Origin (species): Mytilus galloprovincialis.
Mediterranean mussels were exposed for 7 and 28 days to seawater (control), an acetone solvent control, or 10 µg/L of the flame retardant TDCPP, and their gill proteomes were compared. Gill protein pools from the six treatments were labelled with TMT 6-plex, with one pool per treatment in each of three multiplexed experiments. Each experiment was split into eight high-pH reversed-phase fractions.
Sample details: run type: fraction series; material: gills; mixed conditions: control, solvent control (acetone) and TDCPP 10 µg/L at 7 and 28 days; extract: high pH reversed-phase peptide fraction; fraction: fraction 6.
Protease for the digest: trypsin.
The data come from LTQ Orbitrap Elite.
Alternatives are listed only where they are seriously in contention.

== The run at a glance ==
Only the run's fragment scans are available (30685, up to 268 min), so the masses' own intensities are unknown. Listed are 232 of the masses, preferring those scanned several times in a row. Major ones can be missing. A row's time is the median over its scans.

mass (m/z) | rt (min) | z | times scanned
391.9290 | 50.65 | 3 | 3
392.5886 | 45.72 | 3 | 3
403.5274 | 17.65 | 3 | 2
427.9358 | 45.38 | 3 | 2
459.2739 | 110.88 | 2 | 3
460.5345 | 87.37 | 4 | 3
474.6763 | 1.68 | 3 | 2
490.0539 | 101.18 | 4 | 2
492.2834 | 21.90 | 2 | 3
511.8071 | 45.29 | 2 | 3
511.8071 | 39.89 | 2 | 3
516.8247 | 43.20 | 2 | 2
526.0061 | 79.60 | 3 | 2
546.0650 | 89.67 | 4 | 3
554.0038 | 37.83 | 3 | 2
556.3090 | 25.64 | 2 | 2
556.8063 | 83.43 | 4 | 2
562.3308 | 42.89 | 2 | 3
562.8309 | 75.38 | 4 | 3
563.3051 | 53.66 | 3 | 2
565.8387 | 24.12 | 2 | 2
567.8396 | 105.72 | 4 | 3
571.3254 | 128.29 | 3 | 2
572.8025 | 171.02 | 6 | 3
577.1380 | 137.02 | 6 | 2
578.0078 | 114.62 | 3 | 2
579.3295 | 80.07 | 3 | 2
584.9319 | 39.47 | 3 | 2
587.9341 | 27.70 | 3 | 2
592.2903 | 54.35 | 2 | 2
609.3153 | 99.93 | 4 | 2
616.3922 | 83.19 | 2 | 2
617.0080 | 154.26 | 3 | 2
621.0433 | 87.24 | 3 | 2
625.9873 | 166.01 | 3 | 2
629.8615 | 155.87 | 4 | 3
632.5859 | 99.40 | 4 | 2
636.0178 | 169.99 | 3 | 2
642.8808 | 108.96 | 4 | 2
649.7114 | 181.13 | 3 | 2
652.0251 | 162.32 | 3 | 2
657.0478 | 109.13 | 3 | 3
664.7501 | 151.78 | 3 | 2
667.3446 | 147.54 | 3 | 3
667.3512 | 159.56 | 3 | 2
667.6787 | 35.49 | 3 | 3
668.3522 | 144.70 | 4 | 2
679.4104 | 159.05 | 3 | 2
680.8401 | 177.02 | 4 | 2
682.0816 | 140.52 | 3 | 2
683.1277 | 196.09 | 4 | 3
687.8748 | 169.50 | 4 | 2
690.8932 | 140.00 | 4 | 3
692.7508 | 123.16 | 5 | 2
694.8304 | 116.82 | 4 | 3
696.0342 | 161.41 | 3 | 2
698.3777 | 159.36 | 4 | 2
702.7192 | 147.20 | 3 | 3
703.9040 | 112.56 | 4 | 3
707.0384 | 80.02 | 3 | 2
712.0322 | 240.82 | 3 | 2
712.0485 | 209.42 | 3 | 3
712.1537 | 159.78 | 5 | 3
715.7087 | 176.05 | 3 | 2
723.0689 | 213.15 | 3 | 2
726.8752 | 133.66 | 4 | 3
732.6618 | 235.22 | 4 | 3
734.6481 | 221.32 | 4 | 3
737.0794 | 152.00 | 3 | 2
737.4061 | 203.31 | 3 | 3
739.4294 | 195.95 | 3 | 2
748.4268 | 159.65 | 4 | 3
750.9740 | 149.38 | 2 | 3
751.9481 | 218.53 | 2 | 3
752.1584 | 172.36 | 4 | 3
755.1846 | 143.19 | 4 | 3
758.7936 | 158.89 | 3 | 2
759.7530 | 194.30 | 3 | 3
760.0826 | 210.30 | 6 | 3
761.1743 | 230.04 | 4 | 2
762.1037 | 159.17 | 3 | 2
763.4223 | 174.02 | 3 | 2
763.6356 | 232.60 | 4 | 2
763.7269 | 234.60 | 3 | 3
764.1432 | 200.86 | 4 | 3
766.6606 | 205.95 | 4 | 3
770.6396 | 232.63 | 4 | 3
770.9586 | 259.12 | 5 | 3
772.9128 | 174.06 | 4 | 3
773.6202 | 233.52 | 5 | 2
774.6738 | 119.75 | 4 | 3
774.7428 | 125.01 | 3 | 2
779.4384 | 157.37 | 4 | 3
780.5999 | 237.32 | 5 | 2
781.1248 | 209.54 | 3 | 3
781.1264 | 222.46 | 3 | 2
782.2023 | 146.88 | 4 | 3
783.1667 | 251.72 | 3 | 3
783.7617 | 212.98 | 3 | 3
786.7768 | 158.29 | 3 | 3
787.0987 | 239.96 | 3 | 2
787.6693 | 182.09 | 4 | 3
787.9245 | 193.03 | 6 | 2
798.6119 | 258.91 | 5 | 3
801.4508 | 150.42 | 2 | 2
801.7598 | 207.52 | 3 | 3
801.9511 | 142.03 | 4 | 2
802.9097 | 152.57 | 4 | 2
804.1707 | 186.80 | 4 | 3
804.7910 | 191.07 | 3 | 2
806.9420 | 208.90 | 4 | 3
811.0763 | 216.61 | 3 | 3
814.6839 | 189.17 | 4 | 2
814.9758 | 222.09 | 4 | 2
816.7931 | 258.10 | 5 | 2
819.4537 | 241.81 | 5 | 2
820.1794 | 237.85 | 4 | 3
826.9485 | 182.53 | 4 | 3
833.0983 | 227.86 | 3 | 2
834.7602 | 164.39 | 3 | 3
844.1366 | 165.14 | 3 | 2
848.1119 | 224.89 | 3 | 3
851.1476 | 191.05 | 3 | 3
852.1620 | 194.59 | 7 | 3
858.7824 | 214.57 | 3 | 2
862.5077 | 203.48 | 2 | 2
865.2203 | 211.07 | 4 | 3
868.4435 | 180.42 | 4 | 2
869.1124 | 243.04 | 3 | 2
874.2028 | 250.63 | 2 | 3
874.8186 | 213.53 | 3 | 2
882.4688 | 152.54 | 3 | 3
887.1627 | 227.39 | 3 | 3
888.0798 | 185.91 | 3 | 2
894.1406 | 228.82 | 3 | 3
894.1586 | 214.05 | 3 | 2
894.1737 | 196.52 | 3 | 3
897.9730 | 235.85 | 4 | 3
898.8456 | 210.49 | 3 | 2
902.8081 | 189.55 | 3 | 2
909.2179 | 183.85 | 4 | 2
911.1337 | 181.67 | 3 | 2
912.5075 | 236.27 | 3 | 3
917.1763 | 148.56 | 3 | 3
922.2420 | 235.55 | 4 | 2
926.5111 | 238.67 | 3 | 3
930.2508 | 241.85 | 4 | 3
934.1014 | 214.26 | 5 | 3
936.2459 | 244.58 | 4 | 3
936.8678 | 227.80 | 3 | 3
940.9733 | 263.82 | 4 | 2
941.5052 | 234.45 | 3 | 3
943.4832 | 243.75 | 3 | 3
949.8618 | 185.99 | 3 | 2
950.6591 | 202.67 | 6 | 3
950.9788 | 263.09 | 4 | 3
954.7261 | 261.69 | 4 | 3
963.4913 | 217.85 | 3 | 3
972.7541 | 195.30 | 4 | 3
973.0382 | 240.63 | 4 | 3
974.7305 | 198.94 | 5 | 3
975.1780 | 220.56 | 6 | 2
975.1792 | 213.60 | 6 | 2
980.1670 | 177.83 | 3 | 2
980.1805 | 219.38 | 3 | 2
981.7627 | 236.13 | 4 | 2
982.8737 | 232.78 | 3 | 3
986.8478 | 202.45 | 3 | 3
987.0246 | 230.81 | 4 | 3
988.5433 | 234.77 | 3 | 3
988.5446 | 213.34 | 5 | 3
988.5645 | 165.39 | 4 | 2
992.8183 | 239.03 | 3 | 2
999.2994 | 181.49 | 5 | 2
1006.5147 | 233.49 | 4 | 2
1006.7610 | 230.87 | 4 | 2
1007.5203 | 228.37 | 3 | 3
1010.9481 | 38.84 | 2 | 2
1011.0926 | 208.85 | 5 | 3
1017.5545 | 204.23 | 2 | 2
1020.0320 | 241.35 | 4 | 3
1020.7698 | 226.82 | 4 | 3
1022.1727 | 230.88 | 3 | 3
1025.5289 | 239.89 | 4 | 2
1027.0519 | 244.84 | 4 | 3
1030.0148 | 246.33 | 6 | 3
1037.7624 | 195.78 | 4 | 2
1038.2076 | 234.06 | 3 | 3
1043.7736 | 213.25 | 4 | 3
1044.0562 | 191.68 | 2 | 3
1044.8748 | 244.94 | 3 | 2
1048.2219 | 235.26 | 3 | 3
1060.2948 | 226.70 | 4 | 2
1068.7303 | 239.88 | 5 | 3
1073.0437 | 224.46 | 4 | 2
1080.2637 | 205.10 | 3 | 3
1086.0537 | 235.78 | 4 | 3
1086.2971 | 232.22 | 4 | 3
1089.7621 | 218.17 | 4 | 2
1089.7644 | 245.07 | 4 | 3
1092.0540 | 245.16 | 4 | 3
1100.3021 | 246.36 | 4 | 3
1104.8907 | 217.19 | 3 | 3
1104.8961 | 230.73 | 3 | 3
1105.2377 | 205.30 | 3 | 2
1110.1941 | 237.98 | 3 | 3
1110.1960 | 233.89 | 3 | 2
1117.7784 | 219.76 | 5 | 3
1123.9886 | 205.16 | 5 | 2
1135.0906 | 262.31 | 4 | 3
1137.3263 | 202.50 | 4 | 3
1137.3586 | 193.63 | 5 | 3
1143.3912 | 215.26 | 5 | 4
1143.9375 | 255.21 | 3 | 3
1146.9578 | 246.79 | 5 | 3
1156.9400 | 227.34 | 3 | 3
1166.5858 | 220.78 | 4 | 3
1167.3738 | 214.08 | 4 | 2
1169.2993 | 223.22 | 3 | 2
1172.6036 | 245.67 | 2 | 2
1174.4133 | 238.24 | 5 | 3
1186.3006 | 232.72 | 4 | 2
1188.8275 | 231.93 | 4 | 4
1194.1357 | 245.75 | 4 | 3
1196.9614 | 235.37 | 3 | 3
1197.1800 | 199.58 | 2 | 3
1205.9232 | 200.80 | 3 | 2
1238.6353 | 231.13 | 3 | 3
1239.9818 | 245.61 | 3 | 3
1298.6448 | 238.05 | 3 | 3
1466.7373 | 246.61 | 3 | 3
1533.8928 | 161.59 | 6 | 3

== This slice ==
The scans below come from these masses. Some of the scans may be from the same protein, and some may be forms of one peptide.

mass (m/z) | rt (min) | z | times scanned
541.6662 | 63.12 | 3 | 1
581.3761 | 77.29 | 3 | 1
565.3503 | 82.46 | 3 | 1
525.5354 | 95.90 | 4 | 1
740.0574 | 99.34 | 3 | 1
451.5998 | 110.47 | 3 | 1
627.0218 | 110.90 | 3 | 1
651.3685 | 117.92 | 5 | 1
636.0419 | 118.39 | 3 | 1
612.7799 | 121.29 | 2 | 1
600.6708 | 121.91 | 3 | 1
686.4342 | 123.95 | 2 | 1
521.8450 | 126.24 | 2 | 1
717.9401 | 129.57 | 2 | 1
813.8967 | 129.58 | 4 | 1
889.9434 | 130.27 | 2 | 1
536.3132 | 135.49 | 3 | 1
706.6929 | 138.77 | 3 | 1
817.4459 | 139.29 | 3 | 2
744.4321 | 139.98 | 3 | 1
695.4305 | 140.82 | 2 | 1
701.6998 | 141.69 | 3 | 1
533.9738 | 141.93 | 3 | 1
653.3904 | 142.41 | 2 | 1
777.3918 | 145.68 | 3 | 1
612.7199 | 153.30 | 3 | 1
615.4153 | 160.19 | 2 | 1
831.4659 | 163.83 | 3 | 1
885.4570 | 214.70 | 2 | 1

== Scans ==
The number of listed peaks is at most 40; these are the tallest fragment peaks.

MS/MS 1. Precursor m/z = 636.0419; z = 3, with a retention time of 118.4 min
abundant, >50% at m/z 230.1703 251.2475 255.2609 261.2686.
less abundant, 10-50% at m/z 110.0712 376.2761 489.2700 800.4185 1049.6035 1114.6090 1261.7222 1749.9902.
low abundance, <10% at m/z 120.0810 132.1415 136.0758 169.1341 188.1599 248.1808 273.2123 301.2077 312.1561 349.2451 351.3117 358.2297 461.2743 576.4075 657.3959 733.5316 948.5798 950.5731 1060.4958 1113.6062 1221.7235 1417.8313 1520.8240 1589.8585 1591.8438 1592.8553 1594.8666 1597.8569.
Marked peaks: 230.1703 is cleaved tag; 273.2123 is a1; 301.2077 is b1; 358.2297 is b2; 376.2761 is y1; 461.2743 is a3; 489.2700 is b3; 733.5316 is y2; 800.4185 is b6; 1060.4958 is b8; 1221.7235 is y6
Assignment: [+229.1629]-AGMPVDMELK[+229.1629]K[+229.1629]
ID confidence: 99%
Could also be: none found

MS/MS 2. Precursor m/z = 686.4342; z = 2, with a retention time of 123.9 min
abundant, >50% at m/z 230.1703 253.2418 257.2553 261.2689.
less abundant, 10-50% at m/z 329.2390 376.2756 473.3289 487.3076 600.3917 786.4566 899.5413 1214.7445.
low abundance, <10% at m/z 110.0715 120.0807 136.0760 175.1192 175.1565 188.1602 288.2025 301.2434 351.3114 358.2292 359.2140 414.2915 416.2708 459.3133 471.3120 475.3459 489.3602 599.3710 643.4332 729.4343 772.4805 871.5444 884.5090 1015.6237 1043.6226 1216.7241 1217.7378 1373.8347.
Marked peaks: 230.1703 is cleaved tag; 301.2434 is a1; 329.2390 is b1; 376.2756 is y1; 416.2708 is b2; 459.3133 is a3; 473.3289 is y2; 487.3076 is b3; 600.3917 is b4; 643.4332 is y4; 729.4343 is b5; 772.4805 is y5; 786.4566 is b6; 871.5444 is a7; 899.5413 is b7; 1043.6226 is y8
Assignment: [+229.1629]-VSALEGIPK[+229.1629]
ID confidence: 99%
Could also be: none found

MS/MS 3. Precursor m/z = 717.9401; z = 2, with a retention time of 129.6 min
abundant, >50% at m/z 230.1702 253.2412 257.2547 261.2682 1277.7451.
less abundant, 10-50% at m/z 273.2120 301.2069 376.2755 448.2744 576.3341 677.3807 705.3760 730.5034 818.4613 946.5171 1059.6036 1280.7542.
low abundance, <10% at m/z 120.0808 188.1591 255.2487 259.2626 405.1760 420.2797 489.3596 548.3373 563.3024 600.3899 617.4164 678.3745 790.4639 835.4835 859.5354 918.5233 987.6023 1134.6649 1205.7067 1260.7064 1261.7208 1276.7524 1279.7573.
Marked peaks: 120.0808 is F immonium; 230.1702 is cleaved tag; 273.2120 is a1; 301.2069 is b1; 376.2755 is y1; 405.1760 is int. FQE; 420.2797 is a2; 448.2744 is b2; 489.3596 is y2; 548.3373 is a3; 576.3341 is b3; 600.3899 is y3-NH3; 617.4164 is y3; 677.3807 is a4; 705.3760 is b4; 730.5034 is y4; 790.4639 is a5; 818.4613 is b5; 918.5233 is a6; 946.5171 is b6; 987.6023 is y6; 1059.6036 is b7; 1134.6649 is y7
Assignment: [+229.1629]-AFQELQIK[+229.1629]
ID confidence: 99%
Could also be: none found

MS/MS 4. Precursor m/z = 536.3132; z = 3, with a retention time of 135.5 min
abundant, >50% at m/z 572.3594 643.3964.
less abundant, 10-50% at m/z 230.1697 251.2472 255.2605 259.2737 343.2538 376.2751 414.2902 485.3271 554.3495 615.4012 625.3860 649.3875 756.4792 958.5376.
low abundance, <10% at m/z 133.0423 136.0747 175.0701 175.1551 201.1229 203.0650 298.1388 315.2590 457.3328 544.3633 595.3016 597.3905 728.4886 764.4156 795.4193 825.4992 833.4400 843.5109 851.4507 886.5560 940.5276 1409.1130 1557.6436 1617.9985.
Marked peaks: 133.0423 is C(cam) immonium; 175.0701 is int. SD-CO; 201.1229 is int. LS; 203.0650 is int. SD; 230.1697 is cleaved tag; 315.2590 is a1; 343.2538 is b1; 376.2751 is y1; 414.2902 is b2; 457.3328 is a3; 485.3271 is b3; 544.3633 is a4; 554.3495 is b4-H2O; 572.3594 is b4; 615.4012 is a5; 625.3860 is b5-H2O; 643.3964 is b5; 649.3875 is y3; 728.4886 is a6; 756.4792 is b6; 764.4156 is y4; 825.4992 is b7-H2O; 833.4400 is y5-H2O; 843.5109 is b7; 851.4507 is y5; 940.5276 is b8-H2O; 958.5376 is b8
Assignment: [+229.1629]-IAASALSDIC[+57.0215]K[+229.1629]
ID confidence: 99%
Could also be: none found

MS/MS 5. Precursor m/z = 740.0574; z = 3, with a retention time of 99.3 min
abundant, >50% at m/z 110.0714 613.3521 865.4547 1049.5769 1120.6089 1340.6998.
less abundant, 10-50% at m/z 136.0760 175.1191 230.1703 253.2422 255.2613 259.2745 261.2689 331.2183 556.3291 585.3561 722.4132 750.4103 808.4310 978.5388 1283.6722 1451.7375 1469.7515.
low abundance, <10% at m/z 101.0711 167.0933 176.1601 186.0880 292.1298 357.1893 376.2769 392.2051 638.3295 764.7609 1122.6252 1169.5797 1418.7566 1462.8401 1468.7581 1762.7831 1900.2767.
Marked peaks: 101.0711 is Q immonium; 110.0714 is H immonium; 136.0760 is Y immonium; 175.1191 is y1; 186.0880 is int. QG; 230.1703 is cleaved tag; 292.1298 is int. GYA; 331.2183 is b1; 357.1893 is y3-NH3; 556.3291 is b4; 585.3561 is a5; 613.3521 is b5; 638.3295 is y5; 722.4132 is a6; 750.4103 is b6; 808.4310 is y7; 865.4547 is y8; 978.5388 is y9; 1049.5769 is y10; 1120.6089 is y11; 1283.6722 is y12; 1340.6998 is y13; 1451.7375 is y14-NH3; 1468.7581 is y14; 1469.7515 is y14 isotope
Assignment: [+229.1629]-TPAGGHQGYAALGGLYTQAR
ID confidence: 99%
Could also be: none found

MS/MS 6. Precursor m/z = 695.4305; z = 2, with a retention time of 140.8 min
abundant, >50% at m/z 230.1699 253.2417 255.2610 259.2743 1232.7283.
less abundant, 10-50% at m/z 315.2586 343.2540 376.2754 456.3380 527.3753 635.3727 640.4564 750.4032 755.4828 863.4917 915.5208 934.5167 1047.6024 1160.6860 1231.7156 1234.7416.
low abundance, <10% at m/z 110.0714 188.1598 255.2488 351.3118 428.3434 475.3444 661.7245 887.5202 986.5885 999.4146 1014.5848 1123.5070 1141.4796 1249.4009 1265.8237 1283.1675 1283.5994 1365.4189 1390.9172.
Marked peaks: 230.1699 is cleaved tag; 315.2586 is a1; 343.2540 is b1; 376.2754 is y1; 428.3434 is a2; 456.3380 is b2; 475.3444 is y2; 527.3753 is b3; 635.3727 is y3; 640.4564 is b4; 750.4032 is y4; 755.4828 is b5; 863.4917 is y5; 887.5202 is a6; 915.5208 is b6; 934.5167 is y6; 986.5885 is a7; 1014.5848 is b7; 1047.6024 is y7
Assignment: [+229.1629]-LIALDC[+57.0215]VK[+229.1629]
ID confidence: 99%
Could also be: none found

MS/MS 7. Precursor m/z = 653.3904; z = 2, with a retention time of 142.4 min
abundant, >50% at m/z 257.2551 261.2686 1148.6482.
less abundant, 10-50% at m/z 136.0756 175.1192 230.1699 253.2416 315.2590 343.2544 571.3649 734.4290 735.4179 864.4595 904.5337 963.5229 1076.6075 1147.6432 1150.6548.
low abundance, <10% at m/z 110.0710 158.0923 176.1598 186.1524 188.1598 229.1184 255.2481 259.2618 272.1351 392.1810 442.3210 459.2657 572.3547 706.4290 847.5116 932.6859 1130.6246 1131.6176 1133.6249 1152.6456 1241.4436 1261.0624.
Marked peaks: 136.0756 is Y immonium; 158.0923 is y1-NH3; 175.1192 is y1; 230.1699 is cleaved tag; 272.1351 is y2-NH3; 315.2590 is a1; 343.2544 is b1; 392.1810 is int. VEY; 442.3210 is b2; 459.2657 is y4; 571.3649 is b3; 572.3547 is y5; 706.4290 is a4; 734.4290 is b4; 735.4179 is y6; 847.5116 is b5; 864.4595 is y7; 904.5337 is b6; 963.5229 is y8
Assignment: [+229.1629]-IVEYLGINR
ID confidence: 99%
Could also be: none found

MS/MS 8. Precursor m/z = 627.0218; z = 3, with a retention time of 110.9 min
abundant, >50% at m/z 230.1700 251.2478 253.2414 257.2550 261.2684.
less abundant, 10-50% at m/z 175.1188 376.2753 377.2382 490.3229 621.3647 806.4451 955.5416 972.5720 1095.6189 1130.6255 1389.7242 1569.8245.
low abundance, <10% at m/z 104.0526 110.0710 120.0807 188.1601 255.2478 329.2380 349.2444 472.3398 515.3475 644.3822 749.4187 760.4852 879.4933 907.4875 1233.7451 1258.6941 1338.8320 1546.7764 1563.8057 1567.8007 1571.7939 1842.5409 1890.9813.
Marked peaks: 104.0526 is M immonium; 120.0807 is F immonium; 175.1188 is y1; 230.1700 is cleaved tag; 349.2444 is a1; 377.2382 is b1; 490.3229 is b2; 515.3475 is y2-NH3; 621.3647 is b3; 749.4187 is b4; 760.4852 is y4; 806.4451 is b5; 879.4933 is a6; 907.4875 is b6; 955.5416 is y6-NH3; 972.5720 is y6; 1130.6255 is y8; 1258.6941 is y9; 1389.7242 is y10
Assignment: [+229.1629]-FLMQGTPDEVK[+229.1629]R
ID confidence: 99%
Could also be: none found

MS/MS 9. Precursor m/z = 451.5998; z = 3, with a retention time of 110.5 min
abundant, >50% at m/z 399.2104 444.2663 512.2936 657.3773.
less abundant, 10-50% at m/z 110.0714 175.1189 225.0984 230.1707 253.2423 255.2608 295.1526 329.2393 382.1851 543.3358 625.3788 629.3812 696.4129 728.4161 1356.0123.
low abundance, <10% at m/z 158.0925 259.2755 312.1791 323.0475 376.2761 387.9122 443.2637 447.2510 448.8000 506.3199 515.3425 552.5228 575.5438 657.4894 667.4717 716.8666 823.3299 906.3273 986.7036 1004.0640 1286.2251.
Marked peaks: 110.0714 is H immonium; 158.0925 is y1-NH3; 175.1189 is y1; 225.0984 is int. SH; 230.1707 is cleaved tag; 295.1526 is y2-NH3; 312.1791 is y2; 329.2393 is b1; 382.1851 is y3-NH3; 399.2104 is y3; 444.2663 is b2; 512.2936 is y4; 515.3425 is a3; 543.3358 is b3; 625.3788 is y5; 629.3812 is a4; 657.3773 is b4; 696.4129 is y6; 728.4161 is b5
Assignment: [+229.1629]-VDVNALISHR
ID confidence: 99%
Could also be: none found

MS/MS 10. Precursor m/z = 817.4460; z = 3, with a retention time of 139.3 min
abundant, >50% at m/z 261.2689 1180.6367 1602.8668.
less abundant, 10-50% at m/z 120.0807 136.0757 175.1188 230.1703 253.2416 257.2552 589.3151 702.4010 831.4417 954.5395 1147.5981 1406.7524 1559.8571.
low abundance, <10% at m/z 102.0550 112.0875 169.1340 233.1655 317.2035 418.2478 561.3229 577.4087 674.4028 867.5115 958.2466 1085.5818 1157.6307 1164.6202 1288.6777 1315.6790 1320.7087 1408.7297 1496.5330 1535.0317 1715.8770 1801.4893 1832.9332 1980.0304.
Marked peaks: 102.0550 is E immonium; 112.0875 is R-NH3 immonium; 120.0807 is F immonium; 136.0757 is Y immonium; 175.1188 is y1; 230.1703 is cleaved tag; 317.2035 is b1; 418.2478 is b2; 561.3229 is a4; 589.3151 is b4; 674.4028 is a5; 702.4010 is b5; 831.4417 is b6; 867.5115 is y7; 954.5395 is y8; 1180.6367 is y10; 1406.7524 is y12-NH3; 1602.8668 is y14-NH3
Assignment: [+229.1629]-STGNIEPVSRPESGVYLFIR
ID confidence: 90%
Could also be: none found

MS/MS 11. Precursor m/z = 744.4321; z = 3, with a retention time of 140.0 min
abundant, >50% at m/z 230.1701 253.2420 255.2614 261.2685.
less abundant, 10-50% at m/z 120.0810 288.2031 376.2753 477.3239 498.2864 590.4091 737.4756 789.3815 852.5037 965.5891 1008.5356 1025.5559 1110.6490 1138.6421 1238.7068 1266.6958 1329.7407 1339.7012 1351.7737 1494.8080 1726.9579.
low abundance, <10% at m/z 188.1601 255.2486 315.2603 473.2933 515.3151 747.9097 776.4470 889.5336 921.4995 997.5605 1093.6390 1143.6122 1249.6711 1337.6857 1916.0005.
Marked peaks: 120.0810 is F immonium; 230.1701 is cleaved tag; 376.2753 is y1; 477.3239 is y2; 498.2864 is b2-NH3; 515.3151 is b2; 590.4091 is y3; 737.4756 is y4; 747.9097 is b11^2; 852.5037 is y5; 921.4995 is b6-NH3; 965.5891 is y6; 997.5605 is a7; 1008.5356 is b7-NH3; 1025.5559 is b7; 1093.6390 is y7; 1110.6490 is a8; 1138.6421 is b8; 1238.7068 is a9; 1249.6711 is b9-NH3; 1266.6958 is b9; 1494.8080 is b11
Assignment: [+229.1629]-ERPPTQSLQIDFLTK[+229.1629]
ID confidence: 99%
Could also be: none found

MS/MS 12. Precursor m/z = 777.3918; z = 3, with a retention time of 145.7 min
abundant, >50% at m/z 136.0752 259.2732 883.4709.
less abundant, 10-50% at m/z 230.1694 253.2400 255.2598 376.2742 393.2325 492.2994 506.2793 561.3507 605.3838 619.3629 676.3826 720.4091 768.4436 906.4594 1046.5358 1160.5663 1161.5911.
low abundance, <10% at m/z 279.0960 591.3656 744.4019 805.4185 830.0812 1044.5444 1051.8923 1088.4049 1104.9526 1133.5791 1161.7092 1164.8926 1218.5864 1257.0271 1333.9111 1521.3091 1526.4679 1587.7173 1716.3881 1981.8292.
Marked peaks: 136.0752 is Y immonium; 230.1694 is cleaved tag; 279.0960 is int. YD; 376.2742 is y1; 393.2325 is b1; 492.2994 is b2; 561.3507 is y3; 605.3838 is b3; 676.3826 is y4; 768.4436 is b4; 805.4185 is y5; 883.4709 is b5; 906.4594 is y6; 1046.5358 is b6; 1160.5663 is b7
Assignment: [+229.1629]-YVLYDYNYTTEN[+0.9840]GQK[+229.1629]
ID confidence: 99%
Could also be: none found

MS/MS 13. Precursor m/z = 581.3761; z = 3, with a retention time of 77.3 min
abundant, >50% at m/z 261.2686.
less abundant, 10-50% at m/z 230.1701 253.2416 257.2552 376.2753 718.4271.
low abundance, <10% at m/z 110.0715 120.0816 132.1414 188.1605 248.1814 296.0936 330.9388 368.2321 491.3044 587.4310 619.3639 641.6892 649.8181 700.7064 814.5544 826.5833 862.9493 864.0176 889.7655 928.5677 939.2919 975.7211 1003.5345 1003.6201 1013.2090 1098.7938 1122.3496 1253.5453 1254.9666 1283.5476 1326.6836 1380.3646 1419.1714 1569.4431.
Marked peaks: 230.1701 is cleaved tag; 376.2753 is y1; 491.3044 is y2; 587.4310 is b1; 619.3639 is y3; 718.4271 is y4; 814.5544 is b3; 928.5677 is y6
Assignment: [+229.1629]-K[+229.1629]VQPIVQDK[+229.1629]
ID confidence: 90%
Could also be: none found

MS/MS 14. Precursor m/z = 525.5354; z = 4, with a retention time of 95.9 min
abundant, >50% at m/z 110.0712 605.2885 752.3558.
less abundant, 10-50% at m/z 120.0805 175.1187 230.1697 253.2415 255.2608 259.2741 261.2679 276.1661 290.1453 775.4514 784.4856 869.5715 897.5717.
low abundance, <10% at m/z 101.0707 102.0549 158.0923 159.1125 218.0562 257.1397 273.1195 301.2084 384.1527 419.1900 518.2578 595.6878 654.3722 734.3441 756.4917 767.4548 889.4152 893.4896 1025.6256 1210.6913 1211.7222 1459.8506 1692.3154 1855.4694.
Marked peaks: 101.0707 is Q immonium; 102.0549 is E immonium; 110.0712 is H immonium; 120.0805 is F immonium; 158.0923 is y1-NH3; 175.1187 is y1; 230.1697 is cleaved tag; 273.1195 is y2-NH3; 290.1453 is y2; 419.1900 is y3; 518.2578 is y4; 605.2885 is y5; 654.3722 is b4-NH3; 734.3441 is y6-H2O; 752.3558 is y6; 756.4917 is a5; 767.4548 is b5-NH3; 784.4856 is b5; 869.5715 is a6; 889.4152 is y7; 897.5717 is b6; 1025.6256 is b7
Assignment: [+229.1629]-RVEGLIQANHFSVEDR
ID confidence: 99%
Could also be: none found

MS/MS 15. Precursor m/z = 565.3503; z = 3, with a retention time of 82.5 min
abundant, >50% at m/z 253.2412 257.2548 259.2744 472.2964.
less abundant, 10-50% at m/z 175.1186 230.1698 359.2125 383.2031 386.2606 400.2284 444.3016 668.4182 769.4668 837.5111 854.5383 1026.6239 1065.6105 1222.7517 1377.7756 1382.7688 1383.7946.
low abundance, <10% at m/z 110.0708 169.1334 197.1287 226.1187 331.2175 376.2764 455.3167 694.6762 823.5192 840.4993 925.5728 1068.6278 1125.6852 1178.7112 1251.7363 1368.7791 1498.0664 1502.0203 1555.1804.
Marked peaks: 175.1186 is y1; 230.1698 is cleaved tag; 331.2175 is a1; 359.2125 is b1; 383.2031 is y3-NH3; 400.2284 is y3; 444.3016 is a2; 472.2964 is b2; 668.4182 is b4; 769.4668 is b5; 823.5192 is int. PVTAPK[+229.1629]; 837.5111 is y5-NH3; 840.4993 is b6; 854.5383 is y5; 925.5728 is y6; 1026.6239 is y7; 1125.6852 is y8; 1222.7517 is y9
Assignment: [+229.1629]-ELPVTAPK[+229.1629]PQR
ID confidence: 99%
Could also be: none found

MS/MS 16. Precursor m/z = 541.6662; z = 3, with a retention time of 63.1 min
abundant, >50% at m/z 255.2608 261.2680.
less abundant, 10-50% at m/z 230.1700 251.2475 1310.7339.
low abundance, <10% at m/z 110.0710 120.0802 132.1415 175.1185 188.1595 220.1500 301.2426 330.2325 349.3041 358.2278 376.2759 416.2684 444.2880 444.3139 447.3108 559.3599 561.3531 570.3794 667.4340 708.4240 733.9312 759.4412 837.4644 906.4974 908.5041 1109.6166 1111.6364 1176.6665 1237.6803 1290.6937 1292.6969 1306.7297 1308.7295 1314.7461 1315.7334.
Marked peaks: 120.0802 is F immonium; 230.1700 is cleaved tag; 330.2325 is a1; 358.2278 is b1; 376.2759 is y1; 447.3108 is y2; 561.3531 is y3; 708.4240 is y4; 837.4644 is y5; 908.5041 is y6; 1176.6665 is b6
Assignment: [+229.1629]-QK[+229.1629]AEFNAK[+229.1629]
ID confidence: 90%
Could also be: none found

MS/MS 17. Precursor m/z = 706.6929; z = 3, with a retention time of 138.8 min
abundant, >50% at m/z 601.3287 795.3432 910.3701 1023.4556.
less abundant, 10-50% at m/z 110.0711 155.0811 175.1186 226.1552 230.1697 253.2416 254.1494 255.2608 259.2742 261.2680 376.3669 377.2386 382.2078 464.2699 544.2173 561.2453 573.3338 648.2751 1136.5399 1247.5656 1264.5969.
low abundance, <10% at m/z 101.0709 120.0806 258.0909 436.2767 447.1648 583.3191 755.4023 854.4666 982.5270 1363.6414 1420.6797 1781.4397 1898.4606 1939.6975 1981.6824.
Marked peaks: 101.0709 is Q immonium; 110.0711 is H immonium; 120.0806 is F immonium; 155.0811 is int. PG; 175.1186 is y1; 230.1697 is cleaved tag; 254.1494 is int. PGV; 258.0909 is int. PC[+57.0215]; 377.2386 is b1; 382.2078 is int. PGVQ; 436.2767 is a2; 447.1648 is y3-NH3; 464.2699 is b2; 544.2173 is y4-NH3; 561.2453 is y4; 573.3338 is a3; 583.3191 is b3-H2O; 601.3287 is b3; 648.2751 is y5; 755.4023 is b5; 795.3432 is y6; 854.4666 is b6; 910.3701 is y7; 982.5270 is b7; 1023.4556 is y8; 1136.5399 is y9; 1247.5656 is y10-NH3; 1264.5969 is y10; 1420.6797 is y12
Assignment: [+229.1629]-FSHPGVQLIDFSPC[+57.0215]ER
ID confidence: 99%
Could also be: none found

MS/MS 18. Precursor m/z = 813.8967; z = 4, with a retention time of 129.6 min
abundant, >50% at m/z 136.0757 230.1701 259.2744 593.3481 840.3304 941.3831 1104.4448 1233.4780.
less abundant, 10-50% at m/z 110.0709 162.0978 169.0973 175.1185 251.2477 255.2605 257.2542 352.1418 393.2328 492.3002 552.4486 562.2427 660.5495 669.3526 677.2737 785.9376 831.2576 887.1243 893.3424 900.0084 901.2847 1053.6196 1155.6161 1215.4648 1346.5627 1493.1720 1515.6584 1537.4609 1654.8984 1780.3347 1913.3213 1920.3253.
Marked peaks: 110.0709 is H immonium; 136.0757 is Y immonium; 169.0973 is int. PA; 175.1185 is y1; 230.1701 is cleaved tag; 393.2328 is b1; 492.3002 is b2; 562.2427 is y4; 593.3481 is b3; 677.2737 is y5; 840.3304 is y6; 941.3831 is y7; 1104.4448 is y8; 1233.4780 is y9; 1346.5627 is y10
Assignment: [+229.1629]-YVTHSAASRPYYLPAIEYTYDEEER
ID confidence: 90%
Could also be: none found

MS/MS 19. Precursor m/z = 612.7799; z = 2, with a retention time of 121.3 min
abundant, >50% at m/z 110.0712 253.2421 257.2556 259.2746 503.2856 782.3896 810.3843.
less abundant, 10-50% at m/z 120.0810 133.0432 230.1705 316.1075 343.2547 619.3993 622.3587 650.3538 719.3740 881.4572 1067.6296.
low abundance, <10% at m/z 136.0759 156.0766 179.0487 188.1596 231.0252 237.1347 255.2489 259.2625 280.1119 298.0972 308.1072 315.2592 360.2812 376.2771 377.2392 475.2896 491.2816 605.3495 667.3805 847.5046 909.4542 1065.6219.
Marked peaks: 110.0712 is H immonium; 120.0810 is F immonium; 133.0432 is C(cam) immonium; 179.0487 is y1; 230.1705 is cleaved tag; 237.1347 is int. VH; 280.1119 is int. C[+57.0215]F-CO; 298.0972 is y2-H2O; 308.1072 is int. C[+57.0215]F; 315.2592 is a1; 316.1075 is y2; 343.2547 is b1; 475.2896 is a2; 503.2856 is b2; 622.3587 is a3; 650.3538 is b3; 782.3896 is a4; 810.3843 is b4; 881.4572 is a5; 909.4542 is b5
Assignment: [+229.1629]-LC[+57.0215]FC[+57.0215]VHC[+57.0215]
ID confidence: 98%
Could also be: none found

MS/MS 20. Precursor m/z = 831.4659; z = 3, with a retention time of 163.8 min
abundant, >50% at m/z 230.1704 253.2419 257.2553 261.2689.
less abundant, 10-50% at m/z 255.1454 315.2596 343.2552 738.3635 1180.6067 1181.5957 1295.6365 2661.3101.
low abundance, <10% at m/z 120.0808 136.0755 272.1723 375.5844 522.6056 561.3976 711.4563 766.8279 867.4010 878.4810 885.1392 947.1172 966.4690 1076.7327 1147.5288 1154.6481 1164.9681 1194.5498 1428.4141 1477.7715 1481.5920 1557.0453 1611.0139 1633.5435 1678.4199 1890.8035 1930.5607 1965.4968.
Marked peaks: 136.0755 is Y immonium; 230.1704 is cleaved tag; 255.1454 is y2-NH3; 272.1723 is y2; 315.2596 is a1; 343.2552 is b1; 711.4563 is b5; 738.3635 is y6; 867.4010 is y7; 966.4690 is y8; 1180.6067 is y10; 1295.6365 is y11
Assignment: [+229.1629]-IGPITEK[+229.1629]DTLVEYAMTPR
ID confidence: 90%
Could also be: none found

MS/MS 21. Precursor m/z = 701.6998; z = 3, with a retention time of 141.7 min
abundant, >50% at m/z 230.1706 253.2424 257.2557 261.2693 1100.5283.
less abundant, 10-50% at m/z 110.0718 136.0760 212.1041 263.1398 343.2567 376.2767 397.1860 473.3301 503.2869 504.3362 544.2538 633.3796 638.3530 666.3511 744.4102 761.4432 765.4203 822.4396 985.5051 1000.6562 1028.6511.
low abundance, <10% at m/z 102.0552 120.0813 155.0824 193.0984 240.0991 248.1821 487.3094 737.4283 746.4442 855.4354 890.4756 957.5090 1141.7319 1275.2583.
Marked peaks: 102.0552 is E immonium; 136.0760 is Y immonium; 230.1706 is cleaved tag; 263.1398 is int. YV; 343.2567 is b1; 376.2767 is y1; 487.3094 is y2-NH3; 503.2869 is b2; 504.3362 is y2; 633.3796 is y3; 638.3530 is a3; 666.3511 is b3; 737.4283 is a4; 744.4102 is y4-NH3; 761.4432 is y4; 765.4203 is b4; 822.4396 is b5; 890.4756 is y5; 957.5090 is a6; 985.5051 is b6; 1100.5283 is b7
Assignment: [+229.1629]-LC[+57.0215]YVGYDIEQEQK[+229.1629]
ID confidence: 99%
Could also be: none found

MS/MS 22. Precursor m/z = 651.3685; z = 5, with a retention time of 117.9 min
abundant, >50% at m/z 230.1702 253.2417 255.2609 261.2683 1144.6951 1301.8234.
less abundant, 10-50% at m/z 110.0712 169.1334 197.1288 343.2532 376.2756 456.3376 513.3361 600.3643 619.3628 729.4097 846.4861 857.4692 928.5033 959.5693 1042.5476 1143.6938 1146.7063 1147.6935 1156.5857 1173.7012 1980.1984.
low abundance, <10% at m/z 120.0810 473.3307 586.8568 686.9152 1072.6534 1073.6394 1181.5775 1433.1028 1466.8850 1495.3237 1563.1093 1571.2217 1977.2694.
Marked peaks: 110.0712 is H immonium; 230.1702 is cleaved tag; 376.2756 is y1; 513.3361 is y2; 586.8568 is b7^2; 600.3643 is y3; 686.9152 is b9^2; 729.4097 is y4; 857.4692 is y5; 928.5033 is y6; 1042.5476 is y7; 1073.6394 is b6; 1156.5857 is y8
Assignment: [+229.1629]-K[+229.1629]LGSDNVISNSPVLTINNAQESHK[+229.1629]
ID confidence: 90%
Could also be: none found

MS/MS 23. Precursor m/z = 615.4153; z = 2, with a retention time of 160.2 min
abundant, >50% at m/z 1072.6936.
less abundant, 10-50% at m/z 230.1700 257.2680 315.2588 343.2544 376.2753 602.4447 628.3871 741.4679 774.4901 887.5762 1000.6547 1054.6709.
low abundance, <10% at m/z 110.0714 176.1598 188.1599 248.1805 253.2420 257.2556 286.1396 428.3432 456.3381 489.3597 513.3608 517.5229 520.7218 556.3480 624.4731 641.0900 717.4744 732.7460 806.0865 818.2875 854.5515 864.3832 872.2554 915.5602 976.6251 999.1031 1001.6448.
Marked peaks: 230.1700 is cleaved tag; 286.1396 is int. LGD; 315.2588 is a1; 343.2544 is b1; 376.2753 is y1; 428.3432 is a2; 456.3381 is b2; 489.3597 is y2; 513.3608 is b3; 602.4447 is y3; 628.3871 is b4; 717.4744 is y4; 741.4679 is b5; 774.4901 is y5; 854.5515 is b6; 887.5762 is y6
Assignment: [+229.1629]-LLGDLLK[+229.1629]
ID confidence: 95%
Could also be: none found

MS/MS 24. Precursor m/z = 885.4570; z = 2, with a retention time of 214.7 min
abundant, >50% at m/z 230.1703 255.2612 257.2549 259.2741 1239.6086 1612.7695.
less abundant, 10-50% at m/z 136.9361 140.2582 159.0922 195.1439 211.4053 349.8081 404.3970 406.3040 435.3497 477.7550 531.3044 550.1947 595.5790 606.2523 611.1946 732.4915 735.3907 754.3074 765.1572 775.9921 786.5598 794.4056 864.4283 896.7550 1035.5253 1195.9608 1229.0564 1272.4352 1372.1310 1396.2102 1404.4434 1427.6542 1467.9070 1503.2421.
Marked peaks: 159.0922 is W immonium; 230.1703 is cleaved tag; 531.3044 is y4; 735.3907 is b4; 864.4283 is b5; 1035.5253 is y8; 1239.6086 is b8; 1427.6542 is y11
Assignment: [+229.1629]-INYDEFLDIWGR
ID confidence: 65%
Could also be: none found

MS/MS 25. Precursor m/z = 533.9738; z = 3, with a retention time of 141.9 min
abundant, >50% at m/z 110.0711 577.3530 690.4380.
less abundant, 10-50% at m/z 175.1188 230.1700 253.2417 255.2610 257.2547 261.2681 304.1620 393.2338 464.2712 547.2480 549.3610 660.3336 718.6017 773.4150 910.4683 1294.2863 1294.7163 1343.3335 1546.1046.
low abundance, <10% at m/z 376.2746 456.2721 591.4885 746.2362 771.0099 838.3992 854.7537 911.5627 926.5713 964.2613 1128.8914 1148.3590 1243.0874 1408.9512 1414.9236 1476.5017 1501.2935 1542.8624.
Marked peaks: 110.0711 is H immonium; 175.1188 is y1; 230.1700 is cleaved tag; 304.1620 is y2; 393.2338 is b1; 464.2712 is b2; 547.2480 is y4; 549.3610 is a3; 577.3530 is b3; 660.3336 is y5; 690.4380 is b4; 773.4150 is y6; 910.4683 is y7
Assignment: [+229.1629]-YALLHLLNEER
ID confidence: 99%
Could also be: none found

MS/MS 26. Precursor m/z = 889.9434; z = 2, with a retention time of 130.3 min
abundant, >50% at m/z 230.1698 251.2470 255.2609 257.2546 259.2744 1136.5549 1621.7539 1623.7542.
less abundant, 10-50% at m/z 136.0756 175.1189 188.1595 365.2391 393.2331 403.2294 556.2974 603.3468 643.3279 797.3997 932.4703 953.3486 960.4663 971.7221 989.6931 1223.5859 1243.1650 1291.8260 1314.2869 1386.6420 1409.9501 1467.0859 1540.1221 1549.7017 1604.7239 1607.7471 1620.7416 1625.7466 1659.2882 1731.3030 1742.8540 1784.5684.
Marked peaks: 136.0756 is Y immonium; 175.1189 is y1; 230.1698 is cleaved tag; 365.2391 is a1; 393.2331 is b1; 403.2294 is y3; 556.2974 is b2; 603.3468 is y5; 643.3279 is b3; 797.3997 is b5; 932.4703 is a6; 960.4663 is b6; 1136.5549 is y10; 1223.5859 is y11; 1386.6420 is y12
Assignment: [+229.1629]-YYSPGYSESLLDR
ID confidence: 99%
Could also be: none found

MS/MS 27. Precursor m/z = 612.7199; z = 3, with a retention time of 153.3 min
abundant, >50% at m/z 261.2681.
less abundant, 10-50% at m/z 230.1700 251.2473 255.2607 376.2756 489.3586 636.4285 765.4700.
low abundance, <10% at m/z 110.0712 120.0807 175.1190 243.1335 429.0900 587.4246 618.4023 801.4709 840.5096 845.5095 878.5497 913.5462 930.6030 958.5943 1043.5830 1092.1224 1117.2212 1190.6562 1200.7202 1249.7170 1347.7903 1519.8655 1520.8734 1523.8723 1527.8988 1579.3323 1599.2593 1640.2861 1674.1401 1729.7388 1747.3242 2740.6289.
Marked peaks: 120.0807 is F immonium; 230.1700 is cleaved tag; 376.2756 is y1; 489.3586 is y2; 587.4246 is b1; 618.4023 is y3; 765.4700 is y4; 878.5497 is y5; 930.6030 is a4; 958.5943 is b4; 1200.7202 is b6-H2O; 1249.7170 is y8; 1347.7903 is b7
Assignment: [+229.1629]-K[+229.1629]IEELFEIK[+229.1629]
ID confidence: 99%
Could also be: none found

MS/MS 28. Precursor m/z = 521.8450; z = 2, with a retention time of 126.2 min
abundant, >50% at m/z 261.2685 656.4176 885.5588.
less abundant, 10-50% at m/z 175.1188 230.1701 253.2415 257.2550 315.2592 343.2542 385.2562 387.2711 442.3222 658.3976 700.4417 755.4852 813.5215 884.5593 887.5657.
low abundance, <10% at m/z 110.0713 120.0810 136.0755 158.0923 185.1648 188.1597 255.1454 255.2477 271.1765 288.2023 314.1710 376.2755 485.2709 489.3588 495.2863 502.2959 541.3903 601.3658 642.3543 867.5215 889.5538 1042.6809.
Marked peaks: 158.0923 is y1-NH3; 175.1188 is y1; 230.1701 is cleaved tag; 271.1765 is y2-NH3; 288.2023 is y2; 314.1710 is int. VVD; 315.2592 is a1; 343.2542 is b1; 387.2711 is y3; 442.3222 is b2; 485.2709 is y4-NH3; 502.2959 is y4; 541.3903 is b3; 601.3658 is y5; 656.4176 is b4; 755.4852 is b5; 1042.6809 is p
Assignment: [+229.1629]-LVVDVIR
ID confidence: 90%
Could also be: none found

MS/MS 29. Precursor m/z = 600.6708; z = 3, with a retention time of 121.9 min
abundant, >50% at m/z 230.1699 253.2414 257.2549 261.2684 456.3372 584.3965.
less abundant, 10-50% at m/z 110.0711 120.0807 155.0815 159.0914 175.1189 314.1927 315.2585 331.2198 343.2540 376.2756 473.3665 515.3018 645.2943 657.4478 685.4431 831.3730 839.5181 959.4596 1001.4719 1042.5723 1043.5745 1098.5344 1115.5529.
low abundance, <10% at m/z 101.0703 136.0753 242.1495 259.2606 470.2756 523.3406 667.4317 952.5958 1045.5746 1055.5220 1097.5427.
Marked peaks: 101.0703 is Q immonium; 155.0815 is int. PG; 159.0914 is W immonium; 175.1189 is y1; 230.1699 is cleaved tag; 242.1495 is int. IQ; 314.1927 is y2-NH3; 315.2585 is a1; 331.2198 is y2; 343.2540 is b1; 456.3372 is b2; 584.3965 is b3; 645.2943 is y5-NH3; 657.4478 is a4; 667.4317 is b4-H2O; 685.4431 is b4; 831.3730 is y6-NH3; 839.5181 is b6; 952.5958 is b7; 1001.4719 is y8-NH3; 1097.5427 is y9-H2O; 1098.5344 is y9-NH3; 1115.5529 is y9
Assignment: [+229.1629]-IIQTPGLWESDRR
ID confidence: 99%
Could also be: none found

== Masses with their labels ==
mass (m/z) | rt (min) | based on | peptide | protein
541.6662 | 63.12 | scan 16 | [+229.1629]-QK[+229.1629]AEFNAK[+229.1629] | Uncharacterized protein (A0A8B6G3W0)
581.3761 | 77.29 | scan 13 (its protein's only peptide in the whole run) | [+229.1629]-K[+229.1629]VQPIVQDK[+229.1629] | peptidylglycine monooxygenase (A0A8B6CK42) (rests on one peptide)
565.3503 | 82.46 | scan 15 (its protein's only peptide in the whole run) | [+229.1629]-ELPVTAPK[+229.1629]PQR | Uncharacterized protein (A0A8B6CHD6) (rests on one peptide)
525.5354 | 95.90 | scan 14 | [+229.1629]-RVEGLIQANHFSVEDR | Cilia- and flagella-associated protein 53 (A0A8B6BL13)
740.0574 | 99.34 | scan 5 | [+229.1629]-TPAGGHQGYAALGGLYTQAR | DUF4476 domain-containing protein (A0A8B6H7A5)
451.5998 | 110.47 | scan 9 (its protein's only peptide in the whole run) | [+229.1629]-VDVNALISHR | Enoyl reductase (ER) domain-containing protein (A0A8B6FNZ7) (rests on one peptide)
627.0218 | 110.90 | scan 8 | [+229.1629]-FLMQGTPDEVK[+229.1629]R | a variant or close relative of Uncharacterized protein (A0A8B6G3W0)
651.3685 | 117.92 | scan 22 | [+229.1629]-K[+229.1629]LGSDNVISNSPVLTINNAQESHK[+229.1629] | Hemicentin (A0A8B6GHQ6)
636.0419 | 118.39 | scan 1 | [+229.1629]-AGMPVDMELK[+229.1629]K[+229.1629] | Prefoldin subunit 1 (A0A8B6GLG4)
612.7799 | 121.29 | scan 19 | [+229.1629]-LC[+57.0215]FC[+57.0215]VHC[+57.0215] | Myticin C isoform k (G3EST5)
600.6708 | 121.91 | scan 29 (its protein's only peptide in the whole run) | [+229.1629]-IIQTPGLWESDRR | small monomeric GTPase (A0A8B6C036) (rests on one peptide)
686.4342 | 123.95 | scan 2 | [+229.1629]-VSALEGIPK[+229.1629] | Sulfotransferase domain-containing protein (A0A8B6HGU1)
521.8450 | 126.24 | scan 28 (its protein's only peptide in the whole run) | [+229.1629]-LVVDVIR | Structural maintenance of chromosomes protein (A0A8B6FDQ4) (rests on one peptide)
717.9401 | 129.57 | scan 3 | [+229.1629]-AFQELQIK[+229.1629] | Prefoldin subunit 1 (A0A8B6GLG4)
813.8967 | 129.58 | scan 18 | [+229.1629]-YVTHSAASRPYYLPAIEYTYDEEER | Hemicentin (A0A8B6GHQ6)
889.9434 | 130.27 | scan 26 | [+229.1629]-YYSPGYSESLLDR | Sperm-associated antigen 6 (A0A8B6GL71)
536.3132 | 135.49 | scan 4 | [+229.1629]-IAASALSDIC[+57.0215]K[+229.1629] | Sperm-associated antigen 6 (A0A8B6GL71)
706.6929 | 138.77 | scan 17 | [+229.1629]-FSHPGVQLIDFSPC[+57.0215]ER | Eukaryotic translation initiation factor 3 subunit B (A0A8B6GEQ8)
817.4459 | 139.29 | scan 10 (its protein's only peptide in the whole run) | [+229.1629]-STGNIEPVSRPESGVYLFIR | Uncharacterized protein (A0A8B6DTP8) (rests on one peptide)
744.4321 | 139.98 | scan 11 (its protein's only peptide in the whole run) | [+229.1629]-ERPPTQSLQIDFLTK[+229.1629] | Dynactin subunit 6 (A0A8B6EB49) (rests on one peptide)
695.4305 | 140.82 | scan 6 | [+229.1629]-LIALDC[+57.0215]VK[+229.1629] | DUF4476 domain-containing protein (A0A8B6H7A5)
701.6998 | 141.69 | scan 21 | [+229.1629]-LC[+57.0215]YVGYDIEQEQK[+229.1629] | Actin-related protein 2 (A0A8B6EGI0)
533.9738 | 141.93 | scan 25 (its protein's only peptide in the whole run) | [+229.1629]-YALLHLLNEER | Nuclear pore complex protein (A0A8B6EHD1) (rests on one peptide)
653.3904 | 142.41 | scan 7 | [+229.1629]-IVEYLGINR | Sulfotransferase domain-containing protein (A0A8B6HGU1)
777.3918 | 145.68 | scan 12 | [+229.1629]-YVLYDYNYTTEN[+0.9840]GQK[+229.1629] | Cofilin (A0A8B6CVU1)
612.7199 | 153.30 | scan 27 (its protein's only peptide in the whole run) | [+229.1629]-K[+229.1629]IEELFEIK[+229.1629] | Intraflagellar transport protein 74 (A0A8B6GD36) (rests on one peptide)
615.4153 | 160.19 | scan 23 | [+229.1629]-LLGDLLK[+229.1629] | Eukaryotic translation initiation factor 3 subunit B (A0A8B6GEQ8)
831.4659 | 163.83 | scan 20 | [+229.1629]-IGPITEK[+229.1629]DTLVEYAMTPR | Sulfotransferase domain-containing protein (A0A8B6HGU1)
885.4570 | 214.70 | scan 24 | [+229.1629]-INYDEFLDIWGR (uncertain) | Sulfhydryl light chain (A0A8B6BHU6), if the peptide is right

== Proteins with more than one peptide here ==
- Scans 1 and 3: 2 peptides of Prefoldin subunit 1 (MGAL_10B059871, A0A8B6GLG4). These scans cover residues 5-23 of its 127 residues.
- Scans 2, 7 and 20: 3 peptides of Sulfotransferase domain-containing protein (MGAL_10B054120, A0A8B6HGU1). These scans cover residues 11-28, 233-241 and 266-274 of its 320 residues.
- Scans 4 and 26: 2 peptides of Sperm-associated antigen 6 (MGAL_10B072896, A0A8B6GL71). These scans cover residues 186-196 and 488-500 of its 507 residues.
- Scans 5 and 6: 2 peptides of DUF4476 domain-containing protein (MGAL_10B066560, A0A8B6H7A5). These scans cover residues 90-97 and 140-159 of its 258 residues.
- Scans 8 and 16: 2 peptides of Uncharacterized protein (MGAL_10B076708, A0A8B6G3W0) or of its close relatives.
- Scans 17 and 23: 2 peptides of Eukaryotic translation initiation factor 3 subunit B (MGAL_10B008945, A0A8B6GEQ8). These scans cover residues 48-54 and 251-266 of its 694 residues.
- Scans 18 and 22: 2 peptides of Hemicentin (MGAL_10B052986, A0A8B6GHQ6). These scans cover residues 3539-3562 and 3987-4011 of its 4073 residues.